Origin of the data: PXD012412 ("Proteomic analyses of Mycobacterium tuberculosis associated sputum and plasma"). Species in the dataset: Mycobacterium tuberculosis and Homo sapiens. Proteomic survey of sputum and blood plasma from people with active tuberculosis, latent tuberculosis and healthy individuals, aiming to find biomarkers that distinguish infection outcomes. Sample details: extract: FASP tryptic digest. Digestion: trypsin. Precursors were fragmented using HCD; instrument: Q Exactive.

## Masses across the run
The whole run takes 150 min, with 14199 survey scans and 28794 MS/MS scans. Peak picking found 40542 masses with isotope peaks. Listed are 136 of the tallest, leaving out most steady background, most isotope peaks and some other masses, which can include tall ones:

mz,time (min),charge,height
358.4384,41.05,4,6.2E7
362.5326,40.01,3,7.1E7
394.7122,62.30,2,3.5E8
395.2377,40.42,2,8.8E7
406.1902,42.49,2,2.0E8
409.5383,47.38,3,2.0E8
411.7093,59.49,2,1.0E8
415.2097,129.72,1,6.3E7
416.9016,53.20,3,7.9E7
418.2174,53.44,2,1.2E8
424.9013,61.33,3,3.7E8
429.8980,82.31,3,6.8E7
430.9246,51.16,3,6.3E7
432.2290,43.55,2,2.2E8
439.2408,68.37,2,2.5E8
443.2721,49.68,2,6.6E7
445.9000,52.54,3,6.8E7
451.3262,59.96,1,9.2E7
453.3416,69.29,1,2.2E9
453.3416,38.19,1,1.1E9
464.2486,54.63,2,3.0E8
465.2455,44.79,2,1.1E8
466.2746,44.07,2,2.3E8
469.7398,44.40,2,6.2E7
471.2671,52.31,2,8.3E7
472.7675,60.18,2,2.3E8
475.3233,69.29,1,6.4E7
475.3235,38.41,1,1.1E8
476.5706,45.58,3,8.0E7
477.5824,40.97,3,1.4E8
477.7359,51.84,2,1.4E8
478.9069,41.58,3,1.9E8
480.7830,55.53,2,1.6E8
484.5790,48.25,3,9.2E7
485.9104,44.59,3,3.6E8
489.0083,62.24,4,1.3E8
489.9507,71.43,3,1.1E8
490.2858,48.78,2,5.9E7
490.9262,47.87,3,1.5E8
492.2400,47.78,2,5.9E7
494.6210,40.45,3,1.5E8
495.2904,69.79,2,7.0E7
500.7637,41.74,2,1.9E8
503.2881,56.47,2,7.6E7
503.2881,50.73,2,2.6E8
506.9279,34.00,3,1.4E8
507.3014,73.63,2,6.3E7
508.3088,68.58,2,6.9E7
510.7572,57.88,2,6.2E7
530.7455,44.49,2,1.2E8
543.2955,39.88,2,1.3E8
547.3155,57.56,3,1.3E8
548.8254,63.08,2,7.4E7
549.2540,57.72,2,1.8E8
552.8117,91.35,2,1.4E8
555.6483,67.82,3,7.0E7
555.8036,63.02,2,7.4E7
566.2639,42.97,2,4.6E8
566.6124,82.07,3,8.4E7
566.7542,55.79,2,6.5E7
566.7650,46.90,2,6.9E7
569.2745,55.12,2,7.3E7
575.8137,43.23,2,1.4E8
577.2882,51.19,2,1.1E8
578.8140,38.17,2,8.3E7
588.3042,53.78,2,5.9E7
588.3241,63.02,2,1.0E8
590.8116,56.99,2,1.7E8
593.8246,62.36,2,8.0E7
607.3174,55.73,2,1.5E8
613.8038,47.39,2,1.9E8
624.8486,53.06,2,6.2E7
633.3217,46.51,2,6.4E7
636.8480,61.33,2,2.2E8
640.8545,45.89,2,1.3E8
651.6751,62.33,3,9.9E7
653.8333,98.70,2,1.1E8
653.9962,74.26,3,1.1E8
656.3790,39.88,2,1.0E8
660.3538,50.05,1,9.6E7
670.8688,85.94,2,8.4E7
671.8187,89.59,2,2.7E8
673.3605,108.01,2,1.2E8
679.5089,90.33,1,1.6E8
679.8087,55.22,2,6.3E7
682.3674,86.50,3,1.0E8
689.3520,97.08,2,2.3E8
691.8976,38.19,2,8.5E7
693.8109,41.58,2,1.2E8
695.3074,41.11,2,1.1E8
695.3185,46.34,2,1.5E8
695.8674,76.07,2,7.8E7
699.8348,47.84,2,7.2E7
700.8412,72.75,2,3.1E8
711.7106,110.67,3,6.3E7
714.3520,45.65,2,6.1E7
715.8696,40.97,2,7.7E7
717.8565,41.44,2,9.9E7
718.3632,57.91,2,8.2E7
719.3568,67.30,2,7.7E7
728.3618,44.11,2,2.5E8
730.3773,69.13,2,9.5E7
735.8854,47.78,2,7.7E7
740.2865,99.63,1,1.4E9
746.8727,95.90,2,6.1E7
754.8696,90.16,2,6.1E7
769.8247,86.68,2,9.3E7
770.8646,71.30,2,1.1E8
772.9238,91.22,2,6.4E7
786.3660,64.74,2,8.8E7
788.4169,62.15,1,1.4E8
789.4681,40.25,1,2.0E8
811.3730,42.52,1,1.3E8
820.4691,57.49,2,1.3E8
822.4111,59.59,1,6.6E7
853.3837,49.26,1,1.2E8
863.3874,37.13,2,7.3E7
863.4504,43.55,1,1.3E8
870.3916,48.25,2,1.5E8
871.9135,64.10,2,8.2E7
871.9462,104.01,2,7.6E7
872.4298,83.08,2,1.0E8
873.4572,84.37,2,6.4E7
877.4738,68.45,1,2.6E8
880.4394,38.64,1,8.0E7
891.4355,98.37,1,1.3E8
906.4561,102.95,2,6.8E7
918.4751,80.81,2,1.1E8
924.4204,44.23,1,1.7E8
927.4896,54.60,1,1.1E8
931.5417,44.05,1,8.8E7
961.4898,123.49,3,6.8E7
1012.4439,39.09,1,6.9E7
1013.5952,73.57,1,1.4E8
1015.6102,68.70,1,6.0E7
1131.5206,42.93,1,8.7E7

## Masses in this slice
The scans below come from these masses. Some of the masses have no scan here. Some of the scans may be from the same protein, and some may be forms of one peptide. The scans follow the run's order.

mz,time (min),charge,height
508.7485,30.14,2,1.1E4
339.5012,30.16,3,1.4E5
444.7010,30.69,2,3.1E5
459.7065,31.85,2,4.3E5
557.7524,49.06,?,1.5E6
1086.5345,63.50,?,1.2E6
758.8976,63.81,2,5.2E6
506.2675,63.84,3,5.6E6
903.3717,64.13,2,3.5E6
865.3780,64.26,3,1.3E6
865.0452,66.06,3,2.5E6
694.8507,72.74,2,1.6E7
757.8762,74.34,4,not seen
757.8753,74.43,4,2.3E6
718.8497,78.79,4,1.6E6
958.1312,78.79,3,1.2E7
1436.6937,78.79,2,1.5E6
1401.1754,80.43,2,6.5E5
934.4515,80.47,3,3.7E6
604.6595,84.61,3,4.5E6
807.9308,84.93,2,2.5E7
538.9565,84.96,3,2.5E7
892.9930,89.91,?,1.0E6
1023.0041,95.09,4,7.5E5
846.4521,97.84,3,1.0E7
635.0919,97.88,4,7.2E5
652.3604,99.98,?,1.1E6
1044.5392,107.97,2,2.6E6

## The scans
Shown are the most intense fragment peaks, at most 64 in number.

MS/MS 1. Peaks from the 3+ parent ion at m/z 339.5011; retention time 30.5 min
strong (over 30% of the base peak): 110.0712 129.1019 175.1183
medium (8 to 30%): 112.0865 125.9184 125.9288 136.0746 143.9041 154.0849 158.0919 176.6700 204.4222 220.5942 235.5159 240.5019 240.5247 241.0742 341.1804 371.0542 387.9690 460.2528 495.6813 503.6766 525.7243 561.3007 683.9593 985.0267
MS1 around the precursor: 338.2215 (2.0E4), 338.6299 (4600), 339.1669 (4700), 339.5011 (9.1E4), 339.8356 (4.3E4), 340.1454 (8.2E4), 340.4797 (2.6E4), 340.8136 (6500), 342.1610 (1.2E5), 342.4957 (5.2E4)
Potential peptides:
  KSCHTAVDR [0.90]
Fragment assignments: H immonium (110.07), R-17 immonium (112.09), y1-17 (158.09), y1 (175.12), y4 (460.25), y5 (561.30)

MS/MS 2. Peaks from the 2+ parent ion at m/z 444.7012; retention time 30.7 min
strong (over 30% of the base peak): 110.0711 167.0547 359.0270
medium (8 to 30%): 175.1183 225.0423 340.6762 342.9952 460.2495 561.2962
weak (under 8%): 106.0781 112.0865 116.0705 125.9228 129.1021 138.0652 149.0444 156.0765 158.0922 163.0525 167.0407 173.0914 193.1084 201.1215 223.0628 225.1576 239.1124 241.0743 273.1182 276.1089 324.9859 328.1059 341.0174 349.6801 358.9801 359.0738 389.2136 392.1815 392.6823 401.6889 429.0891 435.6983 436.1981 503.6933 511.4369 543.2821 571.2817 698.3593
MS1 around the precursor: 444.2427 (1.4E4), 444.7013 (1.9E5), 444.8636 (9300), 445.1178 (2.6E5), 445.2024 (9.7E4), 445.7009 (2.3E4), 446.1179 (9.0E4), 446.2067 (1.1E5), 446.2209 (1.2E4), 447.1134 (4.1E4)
Against scan 1, this peptide measures about 128.09 Da lighter. The peaks in common include that scan's y1, y4 and y5.
Potential peptides:
  SCHTAVDR [0.99]
Fragment assignments: H immonium (110.07), R-17 immonium (112.09), y1-17 (158.09), a2 (163.05), y1 (175.12), y2-17 (273.12), b3 (328.11), y6-18^2 (340.68), y6^2 (349.68), y3 (389.21), y7-18^2 (392.18), precursor-18^2 (435.70), y4 (460.25), y5-18 (543.28), y5 (561.30), y6 (698.36)

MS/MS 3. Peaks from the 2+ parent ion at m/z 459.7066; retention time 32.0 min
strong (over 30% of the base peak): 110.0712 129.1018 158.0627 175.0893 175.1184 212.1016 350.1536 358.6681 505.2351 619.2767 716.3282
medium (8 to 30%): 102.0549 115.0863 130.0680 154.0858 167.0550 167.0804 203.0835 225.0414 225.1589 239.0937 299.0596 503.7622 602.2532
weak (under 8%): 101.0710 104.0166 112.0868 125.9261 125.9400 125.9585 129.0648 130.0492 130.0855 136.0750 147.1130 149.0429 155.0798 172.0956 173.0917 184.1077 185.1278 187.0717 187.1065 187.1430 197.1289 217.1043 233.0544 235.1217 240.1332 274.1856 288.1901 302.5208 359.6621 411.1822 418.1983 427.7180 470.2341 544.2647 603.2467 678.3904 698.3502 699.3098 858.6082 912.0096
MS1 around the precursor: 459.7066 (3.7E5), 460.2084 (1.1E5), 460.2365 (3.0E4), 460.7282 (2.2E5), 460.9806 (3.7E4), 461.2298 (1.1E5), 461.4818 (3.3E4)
Potential peptides:
  CVPNSNER [0.99]
Fragment assignments: E immonium (102.05), R-17 immonium (112.09), a2 (175.09), y1 (175.12), int PN-28 (184.11), int VP (197.13), b2 (203.08), int PN (212.10), y6-17^2 (350.15), y6^2 (358.67), y3 (418.20), y4 (505.24), y5-17 (602.25), y5 (619.28), y6-17 (699.31), y6 (716.33)

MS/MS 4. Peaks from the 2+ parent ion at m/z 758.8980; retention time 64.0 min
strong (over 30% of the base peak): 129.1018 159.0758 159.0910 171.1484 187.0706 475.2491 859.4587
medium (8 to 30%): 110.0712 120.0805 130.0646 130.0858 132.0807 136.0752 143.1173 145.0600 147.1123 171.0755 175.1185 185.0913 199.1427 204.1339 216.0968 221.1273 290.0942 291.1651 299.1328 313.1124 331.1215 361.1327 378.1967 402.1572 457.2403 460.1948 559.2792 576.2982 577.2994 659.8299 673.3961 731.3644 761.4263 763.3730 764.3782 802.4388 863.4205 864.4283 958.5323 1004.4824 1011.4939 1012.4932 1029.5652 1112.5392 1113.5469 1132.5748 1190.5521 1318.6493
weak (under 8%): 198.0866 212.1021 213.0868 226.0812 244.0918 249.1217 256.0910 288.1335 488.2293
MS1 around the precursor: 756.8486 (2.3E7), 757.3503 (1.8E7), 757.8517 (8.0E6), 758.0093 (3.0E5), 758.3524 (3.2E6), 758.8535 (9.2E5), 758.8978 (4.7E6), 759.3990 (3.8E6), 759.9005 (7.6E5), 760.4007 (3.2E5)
Potential peptides:
  VVWCAVGEQELRK [0.99]
Fragment assignments: y1-18 (129.10), y1-17 (130.09), y1 (147.11), W immonium (159.09), a2 (171.15), b2 (199.14), int WCA (361.13), b4 (488.23), y11^2 (659.83), y5 (673.40), y6 (802.44), y7 (859.46), y8 (958.53), y9 (1029.57), y10 (1132.57), y11 (1318.65)

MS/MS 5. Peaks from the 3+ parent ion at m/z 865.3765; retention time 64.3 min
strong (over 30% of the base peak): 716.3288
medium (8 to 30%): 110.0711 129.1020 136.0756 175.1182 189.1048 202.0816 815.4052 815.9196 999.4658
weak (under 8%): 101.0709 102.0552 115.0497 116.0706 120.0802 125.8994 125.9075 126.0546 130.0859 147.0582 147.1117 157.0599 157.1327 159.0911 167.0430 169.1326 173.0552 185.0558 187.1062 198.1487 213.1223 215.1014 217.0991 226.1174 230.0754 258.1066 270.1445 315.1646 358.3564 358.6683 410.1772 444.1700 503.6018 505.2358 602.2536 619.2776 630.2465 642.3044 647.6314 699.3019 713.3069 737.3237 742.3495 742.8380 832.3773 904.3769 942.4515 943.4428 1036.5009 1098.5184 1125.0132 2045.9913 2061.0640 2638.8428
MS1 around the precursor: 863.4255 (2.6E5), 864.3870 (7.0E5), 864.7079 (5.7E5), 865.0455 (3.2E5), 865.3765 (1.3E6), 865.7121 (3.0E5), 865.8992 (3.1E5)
Against scan 3, this peptide measures about 1675.71 Da heavier. Recurring here: scan 3's y1, y4, y5, y6 and y6^2.
Potential peptides:
  SNLCALCIGDEQGEN(+0.98)KCVPNSNER [0.70]
  SNLCALCIGDEQ(+0.98)GENKCVPNSNER [0.20]
Fragment assignments (first sequence): Q immonium (101.07), E immonium (102.06), int GD (173.06), y1 (175.12), b2-17 (185.06), int LC-28 (189.10), b2 (202.08), int LC (217.10), int EQ (258.11), b3 (315.16), y6^2 (358.67), int EQGE (444.17), y4 (505.24), y5-17 (602.25), y5 (619.28), y6-17 (699.30), y6 (716.33), y7 (815.41)

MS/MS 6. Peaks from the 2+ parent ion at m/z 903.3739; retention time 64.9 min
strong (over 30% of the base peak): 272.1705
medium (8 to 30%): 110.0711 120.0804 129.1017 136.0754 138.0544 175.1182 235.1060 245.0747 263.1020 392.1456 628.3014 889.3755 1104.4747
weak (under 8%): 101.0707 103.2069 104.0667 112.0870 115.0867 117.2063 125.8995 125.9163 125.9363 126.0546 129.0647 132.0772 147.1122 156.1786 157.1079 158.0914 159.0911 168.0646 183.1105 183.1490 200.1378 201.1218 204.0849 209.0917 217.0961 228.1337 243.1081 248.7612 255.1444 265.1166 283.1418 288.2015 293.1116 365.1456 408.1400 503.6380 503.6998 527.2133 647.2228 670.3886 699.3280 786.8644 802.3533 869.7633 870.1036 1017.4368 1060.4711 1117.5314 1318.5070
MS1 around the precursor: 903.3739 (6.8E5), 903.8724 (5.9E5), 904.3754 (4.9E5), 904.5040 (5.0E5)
Potential peptides:
  FDEYFSQSCAPGSDPR [0.99]
Fragment assignments: Q immonium (101.07), R-17 immonium (112.09), F immonium (120.08), Y immonium (136.08), y1-18 (157.11), y1-17 (158.09), y1 (175.12), a2 (235.11), int DE (245.07), y2-17 (255.14), b2 (263.10), int EY-28 (265.12), y2 (272.17), int EY (293.11), b3 (392.15), int DEY (408.14), int EYFS (527.21), y6 (628.30), y8 (802.35), y9 (889.38), y10 (1017.44), y11 (1104.47)

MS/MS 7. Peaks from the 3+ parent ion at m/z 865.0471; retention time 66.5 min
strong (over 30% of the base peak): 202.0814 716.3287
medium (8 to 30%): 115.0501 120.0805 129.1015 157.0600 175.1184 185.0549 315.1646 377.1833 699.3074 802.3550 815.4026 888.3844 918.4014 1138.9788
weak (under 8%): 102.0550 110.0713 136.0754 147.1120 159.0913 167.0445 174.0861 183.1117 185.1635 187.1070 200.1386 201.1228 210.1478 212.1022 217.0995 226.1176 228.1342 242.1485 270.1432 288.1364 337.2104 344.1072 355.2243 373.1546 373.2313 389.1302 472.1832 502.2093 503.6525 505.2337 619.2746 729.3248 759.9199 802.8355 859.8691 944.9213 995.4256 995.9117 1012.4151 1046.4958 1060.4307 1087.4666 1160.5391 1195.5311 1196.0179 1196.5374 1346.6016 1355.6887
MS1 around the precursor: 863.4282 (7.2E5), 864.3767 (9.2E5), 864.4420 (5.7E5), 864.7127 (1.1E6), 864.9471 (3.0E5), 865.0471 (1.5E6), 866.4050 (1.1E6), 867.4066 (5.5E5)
Against scan 3, this peptide measures about 1674.72 Da heavier. Recurring here: that scan's y1, y4, y5 and y6.
Potential peptides:
  SNLCALCIGDEQGENKCVPNSNER [0.99]
Fragment assignments: E immonium (102.06), a2 (174.09), y1 (175.12), b2-17 (185.05), int NL-28 (200.14), b2 (202.08), int PN (212.10), int LC (217.10), int NL (228.13), int LCA (288.14), b3 (315.16), b5-17 (472.18), y4 (505.23), y5 (619.27), y6-17 (699.31), y6 (716.33), y13-17^2 (729.32), y14^2 (802.36), y7 (815.40), y15^2 (859.87), y16^2 (888.38), y8 (918.40), y17^2 (944.92), y9 (1046.50), y10 (1160.54), y22^2 (1196.54), y12 (1346.60)

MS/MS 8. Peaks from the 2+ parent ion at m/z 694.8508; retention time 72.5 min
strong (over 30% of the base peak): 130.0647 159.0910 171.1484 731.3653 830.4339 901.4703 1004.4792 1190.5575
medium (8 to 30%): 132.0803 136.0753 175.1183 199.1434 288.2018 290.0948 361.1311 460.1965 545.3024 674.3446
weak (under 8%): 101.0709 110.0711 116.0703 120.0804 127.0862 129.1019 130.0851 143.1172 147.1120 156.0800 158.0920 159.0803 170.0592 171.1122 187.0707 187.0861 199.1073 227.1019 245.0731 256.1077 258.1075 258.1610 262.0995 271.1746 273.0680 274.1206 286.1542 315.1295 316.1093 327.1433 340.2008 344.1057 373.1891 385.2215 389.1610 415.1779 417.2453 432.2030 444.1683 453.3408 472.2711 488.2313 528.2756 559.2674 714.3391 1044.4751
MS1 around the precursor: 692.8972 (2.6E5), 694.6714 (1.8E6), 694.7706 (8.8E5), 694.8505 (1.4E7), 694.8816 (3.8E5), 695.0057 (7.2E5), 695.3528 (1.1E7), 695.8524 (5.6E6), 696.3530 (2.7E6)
Relative to scan 4, the neutral mass is about 128.09 Da lighter. Shared peaks include scan 4's b2 and b4. Shifted by that mass: scan 4's y5 to 545.30 (y4 here), y6 to 674.34 (y5 here), y7 to 731.37 (y6 here), y8 to 830.43 (y7 here), y9 to 901.47 (y8 here).
Potential peptides:
  VVWCAVGEQELR [0.99]
Fragment assignments: Q immonium (101.07), int AV-28 (143.12), y1-17 (158.09), W immonium (159.09), int AV (171.11), a2 (171.15), y1 (175.12), int GE (187.07), b2 (199.14), int EQ (258.11), int VW-28 (258.16), int WC-28 (262.10), y2-17 (271.17), int CAV (274.12), int VW (286.15), y2 (288.20), int WC (290.09), int GEQ (315.13), int WCA (361.13), b3 (385.22), int VWC (389.16), y3 (417.25), int GEQE (444.17), int VWCA (460.20), b4 (488.23), y4-17 (528.28), y4 (545.30), b5 (559.27), y5 (674.34), y6-17 (714.34), y6 (731.37), y7 (830.43), y8 (901.47), y9 (1004.48), y10 (1190.56)

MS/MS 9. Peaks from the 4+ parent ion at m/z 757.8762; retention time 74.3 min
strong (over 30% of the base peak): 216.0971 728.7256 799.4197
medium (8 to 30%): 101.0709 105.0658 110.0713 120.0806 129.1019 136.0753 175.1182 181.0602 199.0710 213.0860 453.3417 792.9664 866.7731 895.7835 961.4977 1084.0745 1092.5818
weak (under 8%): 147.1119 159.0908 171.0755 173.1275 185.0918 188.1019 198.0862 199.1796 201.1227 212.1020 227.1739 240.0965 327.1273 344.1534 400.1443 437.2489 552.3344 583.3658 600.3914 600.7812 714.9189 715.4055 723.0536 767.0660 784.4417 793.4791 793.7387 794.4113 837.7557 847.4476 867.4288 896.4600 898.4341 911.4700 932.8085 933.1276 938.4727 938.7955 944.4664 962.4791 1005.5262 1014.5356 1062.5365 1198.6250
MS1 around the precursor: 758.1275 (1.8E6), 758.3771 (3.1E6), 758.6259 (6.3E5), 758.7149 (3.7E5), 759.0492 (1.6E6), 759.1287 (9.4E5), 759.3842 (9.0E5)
Potential peptides:
  SQQSSDPDPNC(+71.04)VDRPVEGYLAVAVVRR [0.35]
  something unlisted [0.65]
Fragment assignments: Q immonium (101.07), Y immonium (136.08), y1 (175.12), int DP-28 (185.09), a2 (188.10), b2-18 (198.09), b2-17 (199.07), int PN (212.10), int DP (213.09), b2 (216.10), b3-17 (327.13), b3 (344.15), y10^2 (552.33), y5-17 (583.37), y5 (600.39), y13^2 (714.92), y19^3 (728.73), y20^3 (767.07), y14^2 (792.97), y21^3 (799.42), y22^3 (837.76), y23^3 (866.77), y24^3 (895.78), y25^3 (938.47), y19-17^2 (1084.07), y19^2 (1092.58), y21^2 (1198.63)

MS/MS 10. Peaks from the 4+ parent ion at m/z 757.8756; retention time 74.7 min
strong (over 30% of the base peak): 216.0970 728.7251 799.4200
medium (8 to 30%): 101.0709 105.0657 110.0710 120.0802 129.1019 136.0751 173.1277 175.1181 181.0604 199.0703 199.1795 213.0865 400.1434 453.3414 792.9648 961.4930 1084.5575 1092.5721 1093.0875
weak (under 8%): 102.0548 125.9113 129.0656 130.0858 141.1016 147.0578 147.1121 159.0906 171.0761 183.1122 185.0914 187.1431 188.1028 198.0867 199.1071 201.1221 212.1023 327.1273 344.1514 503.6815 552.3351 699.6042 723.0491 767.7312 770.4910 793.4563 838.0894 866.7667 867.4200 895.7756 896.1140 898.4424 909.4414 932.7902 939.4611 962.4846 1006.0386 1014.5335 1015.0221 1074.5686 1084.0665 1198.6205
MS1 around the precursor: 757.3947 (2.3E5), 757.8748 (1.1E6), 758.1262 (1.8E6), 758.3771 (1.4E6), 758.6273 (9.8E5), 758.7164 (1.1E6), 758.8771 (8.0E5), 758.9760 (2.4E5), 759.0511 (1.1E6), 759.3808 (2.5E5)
Potential peptides:
  SQQSSDPDPNC(+71.04)VDRPVEGYLAVAVVRR [0.35]
  something unlisted [0.65]
Fragment assignments: Q immonium (101.07), E immonium (102.05), Y immonium (136.08), y1 (175.12), int DP-28 (185.09), a2 (188.10), b2-18 (198.09), b2-17 (199.07), int PN (212.10), int DP (213.09), b2 (216.10), b3-17 (327.13), b3 (344.15), y10^2 (552.34), y19^3 (728.73), y7 (770.49), y14^2 (792.96), y21^3 (799.42), y23^3 (866.77), y24^3 (895.78), y24^3+i (896.11), y19-17^2 (1084.07), y19^2 (1092.57), y21^2 (1198.62)

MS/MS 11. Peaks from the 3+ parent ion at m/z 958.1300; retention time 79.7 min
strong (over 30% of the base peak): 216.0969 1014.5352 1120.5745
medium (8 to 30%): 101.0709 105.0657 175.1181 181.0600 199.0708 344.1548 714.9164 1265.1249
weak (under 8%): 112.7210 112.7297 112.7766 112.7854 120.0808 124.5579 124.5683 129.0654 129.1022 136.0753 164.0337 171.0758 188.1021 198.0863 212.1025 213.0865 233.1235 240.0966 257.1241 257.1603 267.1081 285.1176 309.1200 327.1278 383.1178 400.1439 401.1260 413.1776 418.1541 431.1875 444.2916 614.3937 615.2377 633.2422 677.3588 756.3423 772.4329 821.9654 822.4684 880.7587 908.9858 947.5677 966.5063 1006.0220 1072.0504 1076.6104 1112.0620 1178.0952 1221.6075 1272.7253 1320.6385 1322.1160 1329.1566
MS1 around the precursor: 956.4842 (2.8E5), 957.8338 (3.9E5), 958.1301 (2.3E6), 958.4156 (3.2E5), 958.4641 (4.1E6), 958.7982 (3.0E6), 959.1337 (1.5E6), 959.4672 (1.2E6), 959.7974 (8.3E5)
Potential peptides:
  SQQSSDPDPNC(+71.04)VDRPVEGYLAVAVVR [0.90]
Fragment assignments: Q immonium (101.07), Y immonium (136.08), y1 (175.12), a2 (188.10), b2-18 (198.09), b2-17 (199.07), int PN (212.10), int DP (213.09), b2 (216.10), int QQ (257.12), y2-17 (257.16), b3-17 (327.13), b3 (344.15), b4-18 (413.18), int QSSD (418.15), b4 (431.19), y4 (444.29), y6 (614.39), b6-18 (615.24), b6 (633.24), y13^2 (714.92), int PNC(+71.04)VDR (756.34), y14^2 (772.43), y15^2 (821.97), y15^2+i (822.47), y16^2 (908.99), y9 (947.57), y18-17^2 (1006.02), y18^2 (1014.54), y19^2 (1072.05), y10 (1076.61), y20-17^2 (1112.06), y20^2 (1120.57), y21^2 (1178.10), y22^2 (1221.61), y23^2 (1265.12), y12 (1272.73), y24-17^2 (1320.64), y24^2 (1329.16)

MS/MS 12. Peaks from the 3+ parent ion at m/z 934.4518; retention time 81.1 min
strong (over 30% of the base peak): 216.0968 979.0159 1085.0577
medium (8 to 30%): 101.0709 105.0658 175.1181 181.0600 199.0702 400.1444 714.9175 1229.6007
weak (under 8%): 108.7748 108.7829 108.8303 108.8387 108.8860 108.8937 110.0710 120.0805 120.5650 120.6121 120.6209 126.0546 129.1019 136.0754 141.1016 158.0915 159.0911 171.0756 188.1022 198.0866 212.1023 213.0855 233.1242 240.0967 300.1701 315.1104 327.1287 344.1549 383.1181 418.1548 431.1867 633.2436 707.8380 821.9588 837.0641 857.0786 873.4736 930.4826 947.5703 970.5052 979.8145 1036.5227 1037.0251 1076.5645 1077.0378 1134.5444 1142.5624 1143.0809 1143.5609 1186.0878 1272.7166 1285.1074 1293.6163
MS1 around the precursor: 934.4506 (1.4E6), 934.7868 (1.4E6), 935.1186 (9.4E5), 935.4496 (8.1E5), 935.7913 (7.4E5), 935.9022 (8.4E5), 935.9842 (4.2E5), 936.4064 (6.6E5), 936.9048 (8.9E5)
Compared with scan 11, the neutral mass is about 71.03 Da lighter. Recurring here: that scan's b3, b4, b6, y1, y9, y12, y13^2 and y15^2. Moved by the same mass, divided by the ion's charge: scan 11's y16^2 to 873.47, y18^2 to 979.02, y19^2 to 1036.52, y20^2 to 1085.06, y21^2 to 1142.56.
Potential peptides:
  SQQSSDPDPNCVDRPVEGYLAVAVVR [0.99]
Fragment assignments: Q immonium (101.07), Y immonium (136.08), y1-17 (158.09), y1 (175.12), a2 (188.10), b2-18 (198.09), b2-17 (199.07), int PN (212.10), int DP (213.09), b2 (216.10), int PNC (315.11), b3-17 (327.13), b3 (344.15), int QSSD (418.15), b4 (431.19), b6 (633.24), y13^2 (714.92), y15^2 (821.96), y16^2 (873.47), y17^2 (930.48), y9 (947.57), y18-17^2 (970.51), y18^2 (979.02), y19^2 (1036.52), y19^2+i (1037.03), y20^2 (1085.06), y21^2 (1142.56), y22^2 (1186.09), y23^2 (1229.60), y12 (1272.72), y24-17^2 (1285.11), y24^2 (1293.62)

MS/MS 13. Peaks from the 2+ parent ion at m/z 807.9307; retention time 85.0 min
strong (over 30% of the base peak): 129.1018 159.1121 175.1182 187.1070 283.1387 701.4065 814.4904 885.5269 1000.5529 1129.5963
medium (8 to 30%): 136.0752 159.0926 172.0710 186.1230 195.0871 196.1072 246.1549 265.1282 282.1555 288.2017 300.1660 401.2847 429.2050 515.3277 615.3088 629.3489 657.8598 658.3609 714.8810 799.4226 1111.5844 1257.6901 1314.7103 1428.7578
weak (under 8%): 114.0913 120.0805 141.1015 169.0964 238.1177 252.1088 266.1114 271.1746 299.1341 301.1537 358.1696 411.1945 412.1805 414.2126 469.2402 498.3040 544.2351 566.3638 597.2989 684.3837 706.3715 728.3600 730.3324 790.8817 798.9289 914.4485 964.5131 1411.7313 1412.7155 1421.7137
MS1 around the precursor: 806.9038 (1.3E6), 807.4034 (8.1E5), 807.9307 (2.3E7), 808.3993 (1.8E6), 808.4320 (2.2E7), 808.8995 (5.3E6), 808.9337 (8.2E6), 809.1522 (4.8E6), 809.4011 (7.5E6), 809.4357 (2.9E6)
Potential peptides:
  SVNGKEDAIWNLLR [0.99]
Fragment assignments: W immonium (159.09), a2 (159.11), b2-18 (169.10), int NG (172.07), y1 (175.12), int GK (186.12), b2 (187.11), y2-17 (271.17), b3-18 (283.14), y2 (288.20), int NGK (300.17), b4 (358.17), y3 (401.28), int IWN (414.21), int NGKE (429.21), b5-17 (469.24), y4-17 (498.30), y4 (515.33), b6-18 (597.30), b6 (615.31), y10^2 (629.35), y11^2 (657.86), y11^2+i (658.36), y5-17 (684.38), y5 (701.41), y12-17^2 (706.37), y12^2 (714.88), b7 (730.33), precursor-18^2 (798.93), precursor-17^2 (799.42), y6 (814.49), y7 (885.53), b9 (914.45), y8 (1000.55), y9-18 (1111.58), y9 (1129.60), y10 (1257.69), y11 (1314.71), y12-17 (1411.73), y12 (1428.76)

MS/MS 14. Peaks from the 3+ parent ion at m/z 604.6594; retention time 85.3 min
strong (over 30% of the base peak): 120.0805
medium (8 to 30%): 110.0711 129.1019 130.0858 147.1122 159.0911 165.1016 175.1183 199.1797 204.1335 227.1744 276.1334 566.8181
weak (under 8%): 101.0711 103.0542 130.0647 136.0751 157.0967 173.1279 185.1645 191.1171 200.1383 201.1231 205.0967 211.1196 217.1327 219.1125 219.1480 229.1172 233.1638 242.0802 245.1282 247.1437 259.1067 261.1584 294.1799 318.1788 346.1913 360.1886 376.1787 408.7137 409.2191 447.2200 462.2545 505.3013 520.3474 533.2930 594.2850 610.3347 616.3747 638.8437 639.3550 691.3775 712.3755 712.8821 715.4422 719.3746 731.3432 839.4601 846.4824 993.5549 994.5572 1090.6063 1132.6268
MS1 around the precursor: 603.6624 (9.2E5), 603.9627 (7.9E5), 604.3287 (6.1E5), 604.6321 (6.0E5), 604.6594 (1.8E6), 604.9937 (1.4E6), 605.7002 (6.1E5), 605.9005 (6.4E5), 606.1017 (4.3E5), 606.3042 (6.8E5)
Potential peptides:
  FQLFGSPSGQKDLLFK [0.99]
Fragment assignments: Q immonium (101.07), F immonium (120.08), y1-18 (129.10), y1-17 (130.09), y1 (147.11), y3^2 (204.13), b2-17 (259.11), b2 (276.13), y2 (294.18), int LFG (318.18), y4 (520.35), y10^2 (566.82), y11^2 (610.33), y12^2 (638.84), y13^2 (712.38), y13^2+i (712.88), y10 (1132.63)

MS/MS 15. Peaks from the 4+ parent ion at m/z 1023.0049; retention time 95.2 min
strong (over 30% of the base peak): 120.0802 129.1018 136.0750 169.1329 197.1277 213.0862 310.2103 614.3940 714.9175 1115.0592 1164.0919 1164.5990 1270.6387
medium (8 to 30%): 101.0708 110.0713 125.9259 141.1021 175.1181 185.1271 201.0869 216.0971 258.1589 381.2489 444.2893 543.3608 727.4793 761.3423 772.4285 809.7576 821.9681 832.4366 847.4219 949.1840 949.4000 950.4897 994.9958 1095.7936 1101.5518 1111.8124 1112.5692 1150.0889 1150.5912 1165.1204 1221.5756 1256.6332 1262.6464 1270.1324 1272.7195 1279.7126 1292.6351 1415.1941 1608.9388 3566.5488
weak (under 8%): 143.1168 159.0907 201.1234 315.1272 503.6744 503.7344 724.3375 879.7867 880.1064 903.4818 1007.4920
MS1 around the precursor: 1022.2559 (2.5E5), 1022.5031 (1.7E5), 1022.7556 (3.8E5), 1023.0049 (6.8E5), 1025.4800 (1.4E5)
Potential peptides:
  CGLVPVLAENYKSQQSSDPDPNCVDRPVEGYLAVAVVR as its M+1 isotope [0.25]
  CGLVPVLAEN(+0.98)YKSQQSSDPDPNCVDRPVEGYLAVAVVR [0.15]
  CGLVPVLAENYKSQQSSDPDPN(+0.98)CVDRPVEGYLAVAVVR [0.10]
  something unlisted [0.50]
Fragment assignments (first sequence): Q immonium (101.07), Y immonium (136.08), y1 (175.12), int LVP (310.21), int AEN (315.13), int PVLA (381.25), y4 (444.29), y5 (543.36), y6 (614.39), y13^2 (714.92), y7 (727.48), y14^2 (772.43), y15^2 (821.97), b12-17 (1270.64), y12 (1272.72)

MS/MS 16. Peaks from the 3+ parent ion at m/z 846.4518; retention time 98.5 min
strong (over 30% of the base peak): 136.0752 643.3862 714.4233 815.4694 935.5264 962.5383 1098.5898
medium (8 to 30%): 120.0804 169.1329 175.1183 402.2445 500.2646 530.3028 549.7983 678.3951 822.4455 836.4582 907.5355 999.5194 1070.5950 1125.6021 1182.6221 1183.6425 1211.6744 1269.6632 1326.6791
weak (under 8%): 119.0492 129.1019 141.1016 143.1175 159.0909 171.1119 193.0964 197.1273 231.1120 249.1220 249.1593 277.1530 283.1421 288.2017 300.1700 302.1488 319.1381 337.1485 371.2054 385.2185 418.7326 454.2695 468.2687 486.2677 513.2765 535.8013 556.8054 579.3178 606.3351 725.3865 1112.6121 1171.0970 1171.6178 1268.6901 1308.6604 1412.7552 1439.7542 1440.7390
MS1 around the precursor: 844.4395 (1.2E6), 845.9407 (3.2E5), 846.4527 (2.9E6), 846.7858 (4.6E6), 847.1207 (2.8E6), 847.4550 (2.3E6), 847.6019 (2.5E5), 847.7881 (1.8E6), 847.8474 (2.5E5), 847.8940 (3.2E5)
Potential peptides:
  VPPRIDSGLYLGSGYFTAIQNLR [0.99]
Fragment assignments: F immonium (120.08), Y immonium (136.08), int GL-28 (143.12), a2 (169.13), int GL (171.11), y1 (175.12), b2 (197.13), int FT-18 (231.11), int FT (249.12), int LY-28 (249.16), int LY (277.15), y2 (288.20), y3-17 (385.22), y3 (402.24), b9^2 (468.27), y4-17 (513.28), y4 (530.30), b10^2 (549.80), b11^2 (606.34), y5 (643.39), b6 (678.40), y6 (714.42), y7 (815.47), b8 (822.45), a9 (907.54), b9 (935.53), y8 (962.54), a10 (1070.60), b10 (1098.59), y9 (1125.60), y10 (1182.62), b11 (1211.67), b12 (1268.69), y11 (1269.66), y12-18 (1308.66), y12 (1326.68), b14 (1412.76), y13 (1439.75)

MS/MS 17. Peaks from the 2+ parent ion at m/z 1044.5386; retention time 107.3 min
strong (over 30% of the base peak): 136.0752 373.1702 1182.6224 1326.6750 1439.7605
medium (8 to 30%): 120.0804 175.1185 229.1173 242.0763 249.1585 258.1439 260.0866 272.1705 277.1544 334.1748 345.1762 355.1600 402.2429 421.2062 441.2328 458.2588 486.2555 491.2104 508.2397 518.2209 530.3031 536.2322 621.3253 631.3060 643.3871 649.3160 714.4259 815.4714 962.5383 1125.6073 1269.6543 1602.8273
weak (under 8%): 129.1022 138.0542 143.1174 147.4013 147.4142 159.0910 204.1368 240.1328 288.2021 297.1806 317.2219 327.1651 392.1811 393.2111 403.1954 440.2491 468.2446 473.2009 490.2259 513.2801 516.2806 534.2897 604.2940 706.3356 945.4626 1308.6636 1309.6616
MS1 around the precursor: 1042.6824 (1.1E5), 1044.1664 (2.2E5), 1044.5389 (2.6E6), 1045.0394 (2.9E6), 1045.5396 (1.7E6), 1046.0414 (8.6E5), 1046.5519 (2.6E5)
Compared with scan 16, this peptide measures about 449.27 Da lighter. Recurring here: that scan's y6, y7, y8, y9, y10, y11, y12 and y13. Moved by the same mass: that scan's b6 to 229.12 (b2 here), b8 to 373.17 (b4 here), b9 to 486.26 (b5 here), b10 to 649.32 (b6 here).
Potential peptides:
  IDSGLYLGSGYFTAIQNLR [0.99]
Fragment assignments: F immonium (120.08), Y immonium (136.08), y1 (175.12), b2 (229.12), int SGL-18 (240.13), int DSG-18 (242.08), int LY-28 (249.16), int SGL (258.14), int DSG (260.09), int LY (277.15), y2 (288.20), int GLY (334.17), a4 (345.18), b4-18 (355.16), b4 (373.17), y3 (402.24), int SGLY (421.21), a5 (458.26), b5-18 (468.24), b5 (486.26), y4-17 (513.28), y4 (530.30), a6 (621.33), b6-18 (631.31), y5 (643.39), b6 (649.32), y6 (714.43), y7 (815.47), b10-18 (945.46), y8 (962.54), y9 (1125.61), y10 (1182.62), y11 (1269.65), y12-18 (1308.66), y12-17 (1309.66), y12 (1326.68), y13 (1439.76), y14 (1602.83)

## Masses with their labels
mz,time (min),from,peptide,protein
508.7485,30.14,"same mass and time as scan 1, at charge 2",KSCHTAVDR,LTF
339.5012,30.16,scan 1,KSCHTAVDR,LTF
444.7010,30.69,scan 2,SCHTAVDR,LTF
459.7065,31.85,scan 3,CVPNSNER,LTF
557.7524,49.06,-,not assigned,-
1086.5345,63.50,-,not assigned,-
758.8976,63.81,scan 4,VVWCAVGEQELRK,LTF
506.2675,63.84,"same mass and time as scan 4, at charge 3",VVWCAVGEQELRK,LTF
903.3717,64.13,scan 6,FDEYFSQSCAPGSDPR,LTF
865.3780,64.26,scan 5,SNLCALCIGDEQGEN(+0.98)KCVPNSNER (uncertain),LTF
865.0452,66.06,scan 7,SNLCALCIGDEQGENKCVPNSNER,LTF
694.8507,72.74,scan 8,VVWCAVGEQELR,LTF
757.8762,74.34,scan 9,SQQSSDPDPNC(+71.04)VDRPVEGYLAVAVVRR (only a guess),"LTF, if the peptide is right"
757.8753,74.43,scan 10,SQQSSDPDPNC(+71.04)VDRPVEGYLAVAVVRR (only a guess),"LTF, if the peptide is right"
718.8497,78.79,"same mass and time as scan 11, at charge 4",SQQSSDPDPNC(+71.04)VDRPVEGYLAVAVVR,LTF
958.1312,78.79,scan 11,SQQSSDPDPNC(+71.04)VDRPVEGYLAVAVVR,LTF
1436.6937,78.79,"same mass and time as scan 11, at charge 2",SQQSSDPDPNC(+71.04)VDRPVEGYLAVAVVR,LTF
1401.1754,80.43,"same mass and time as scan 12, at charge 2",SQQSSDPDPNCVDRPVEGYLAVAVVR,LTF
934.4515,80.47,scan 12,SQQSSDPDPNCVDRPVEGYLAVAVVR,LTF
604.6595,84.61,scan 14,FQLFGSPSGQKDLLFK,LTF
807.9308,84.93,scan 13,SVNGKEDAIWNLLR,LTF
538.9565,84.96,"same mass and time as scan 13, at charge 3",SVNGKEDAIWNLLR,LTF
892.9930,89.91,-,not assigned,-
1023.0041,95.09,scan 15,CGLVPVLAENYKSQQSSDPDPNCVDRPVEGYLAVAVVR as its M+1 isotope (only a guess),"LTF, if the peptide is right"
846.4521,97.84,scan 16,VPPRIDSGLYLGSGYFTAIQNLR,LTF
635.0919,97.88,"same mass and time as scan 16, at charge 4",VPPRIDSGLYLGSGYFTAIQNLR,LTF
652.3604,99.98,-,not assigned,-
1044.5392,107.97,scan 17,IDSGLYLGSGYFTAIQNLR,LTF

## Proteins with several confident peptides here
- Scans 1, 2, 3, 4, 5, 6, 7, 8, 11, 12, 13, 14, 16 and 17: 12 peptides of Lactotransferrin (LTF, P02788). These scans cover residues 278-291, 305-320, 329-351, 364-376, 436-461, 476-484 and 504-543 of its 710 residues. Scans 9, 10 and 15 may belong here too.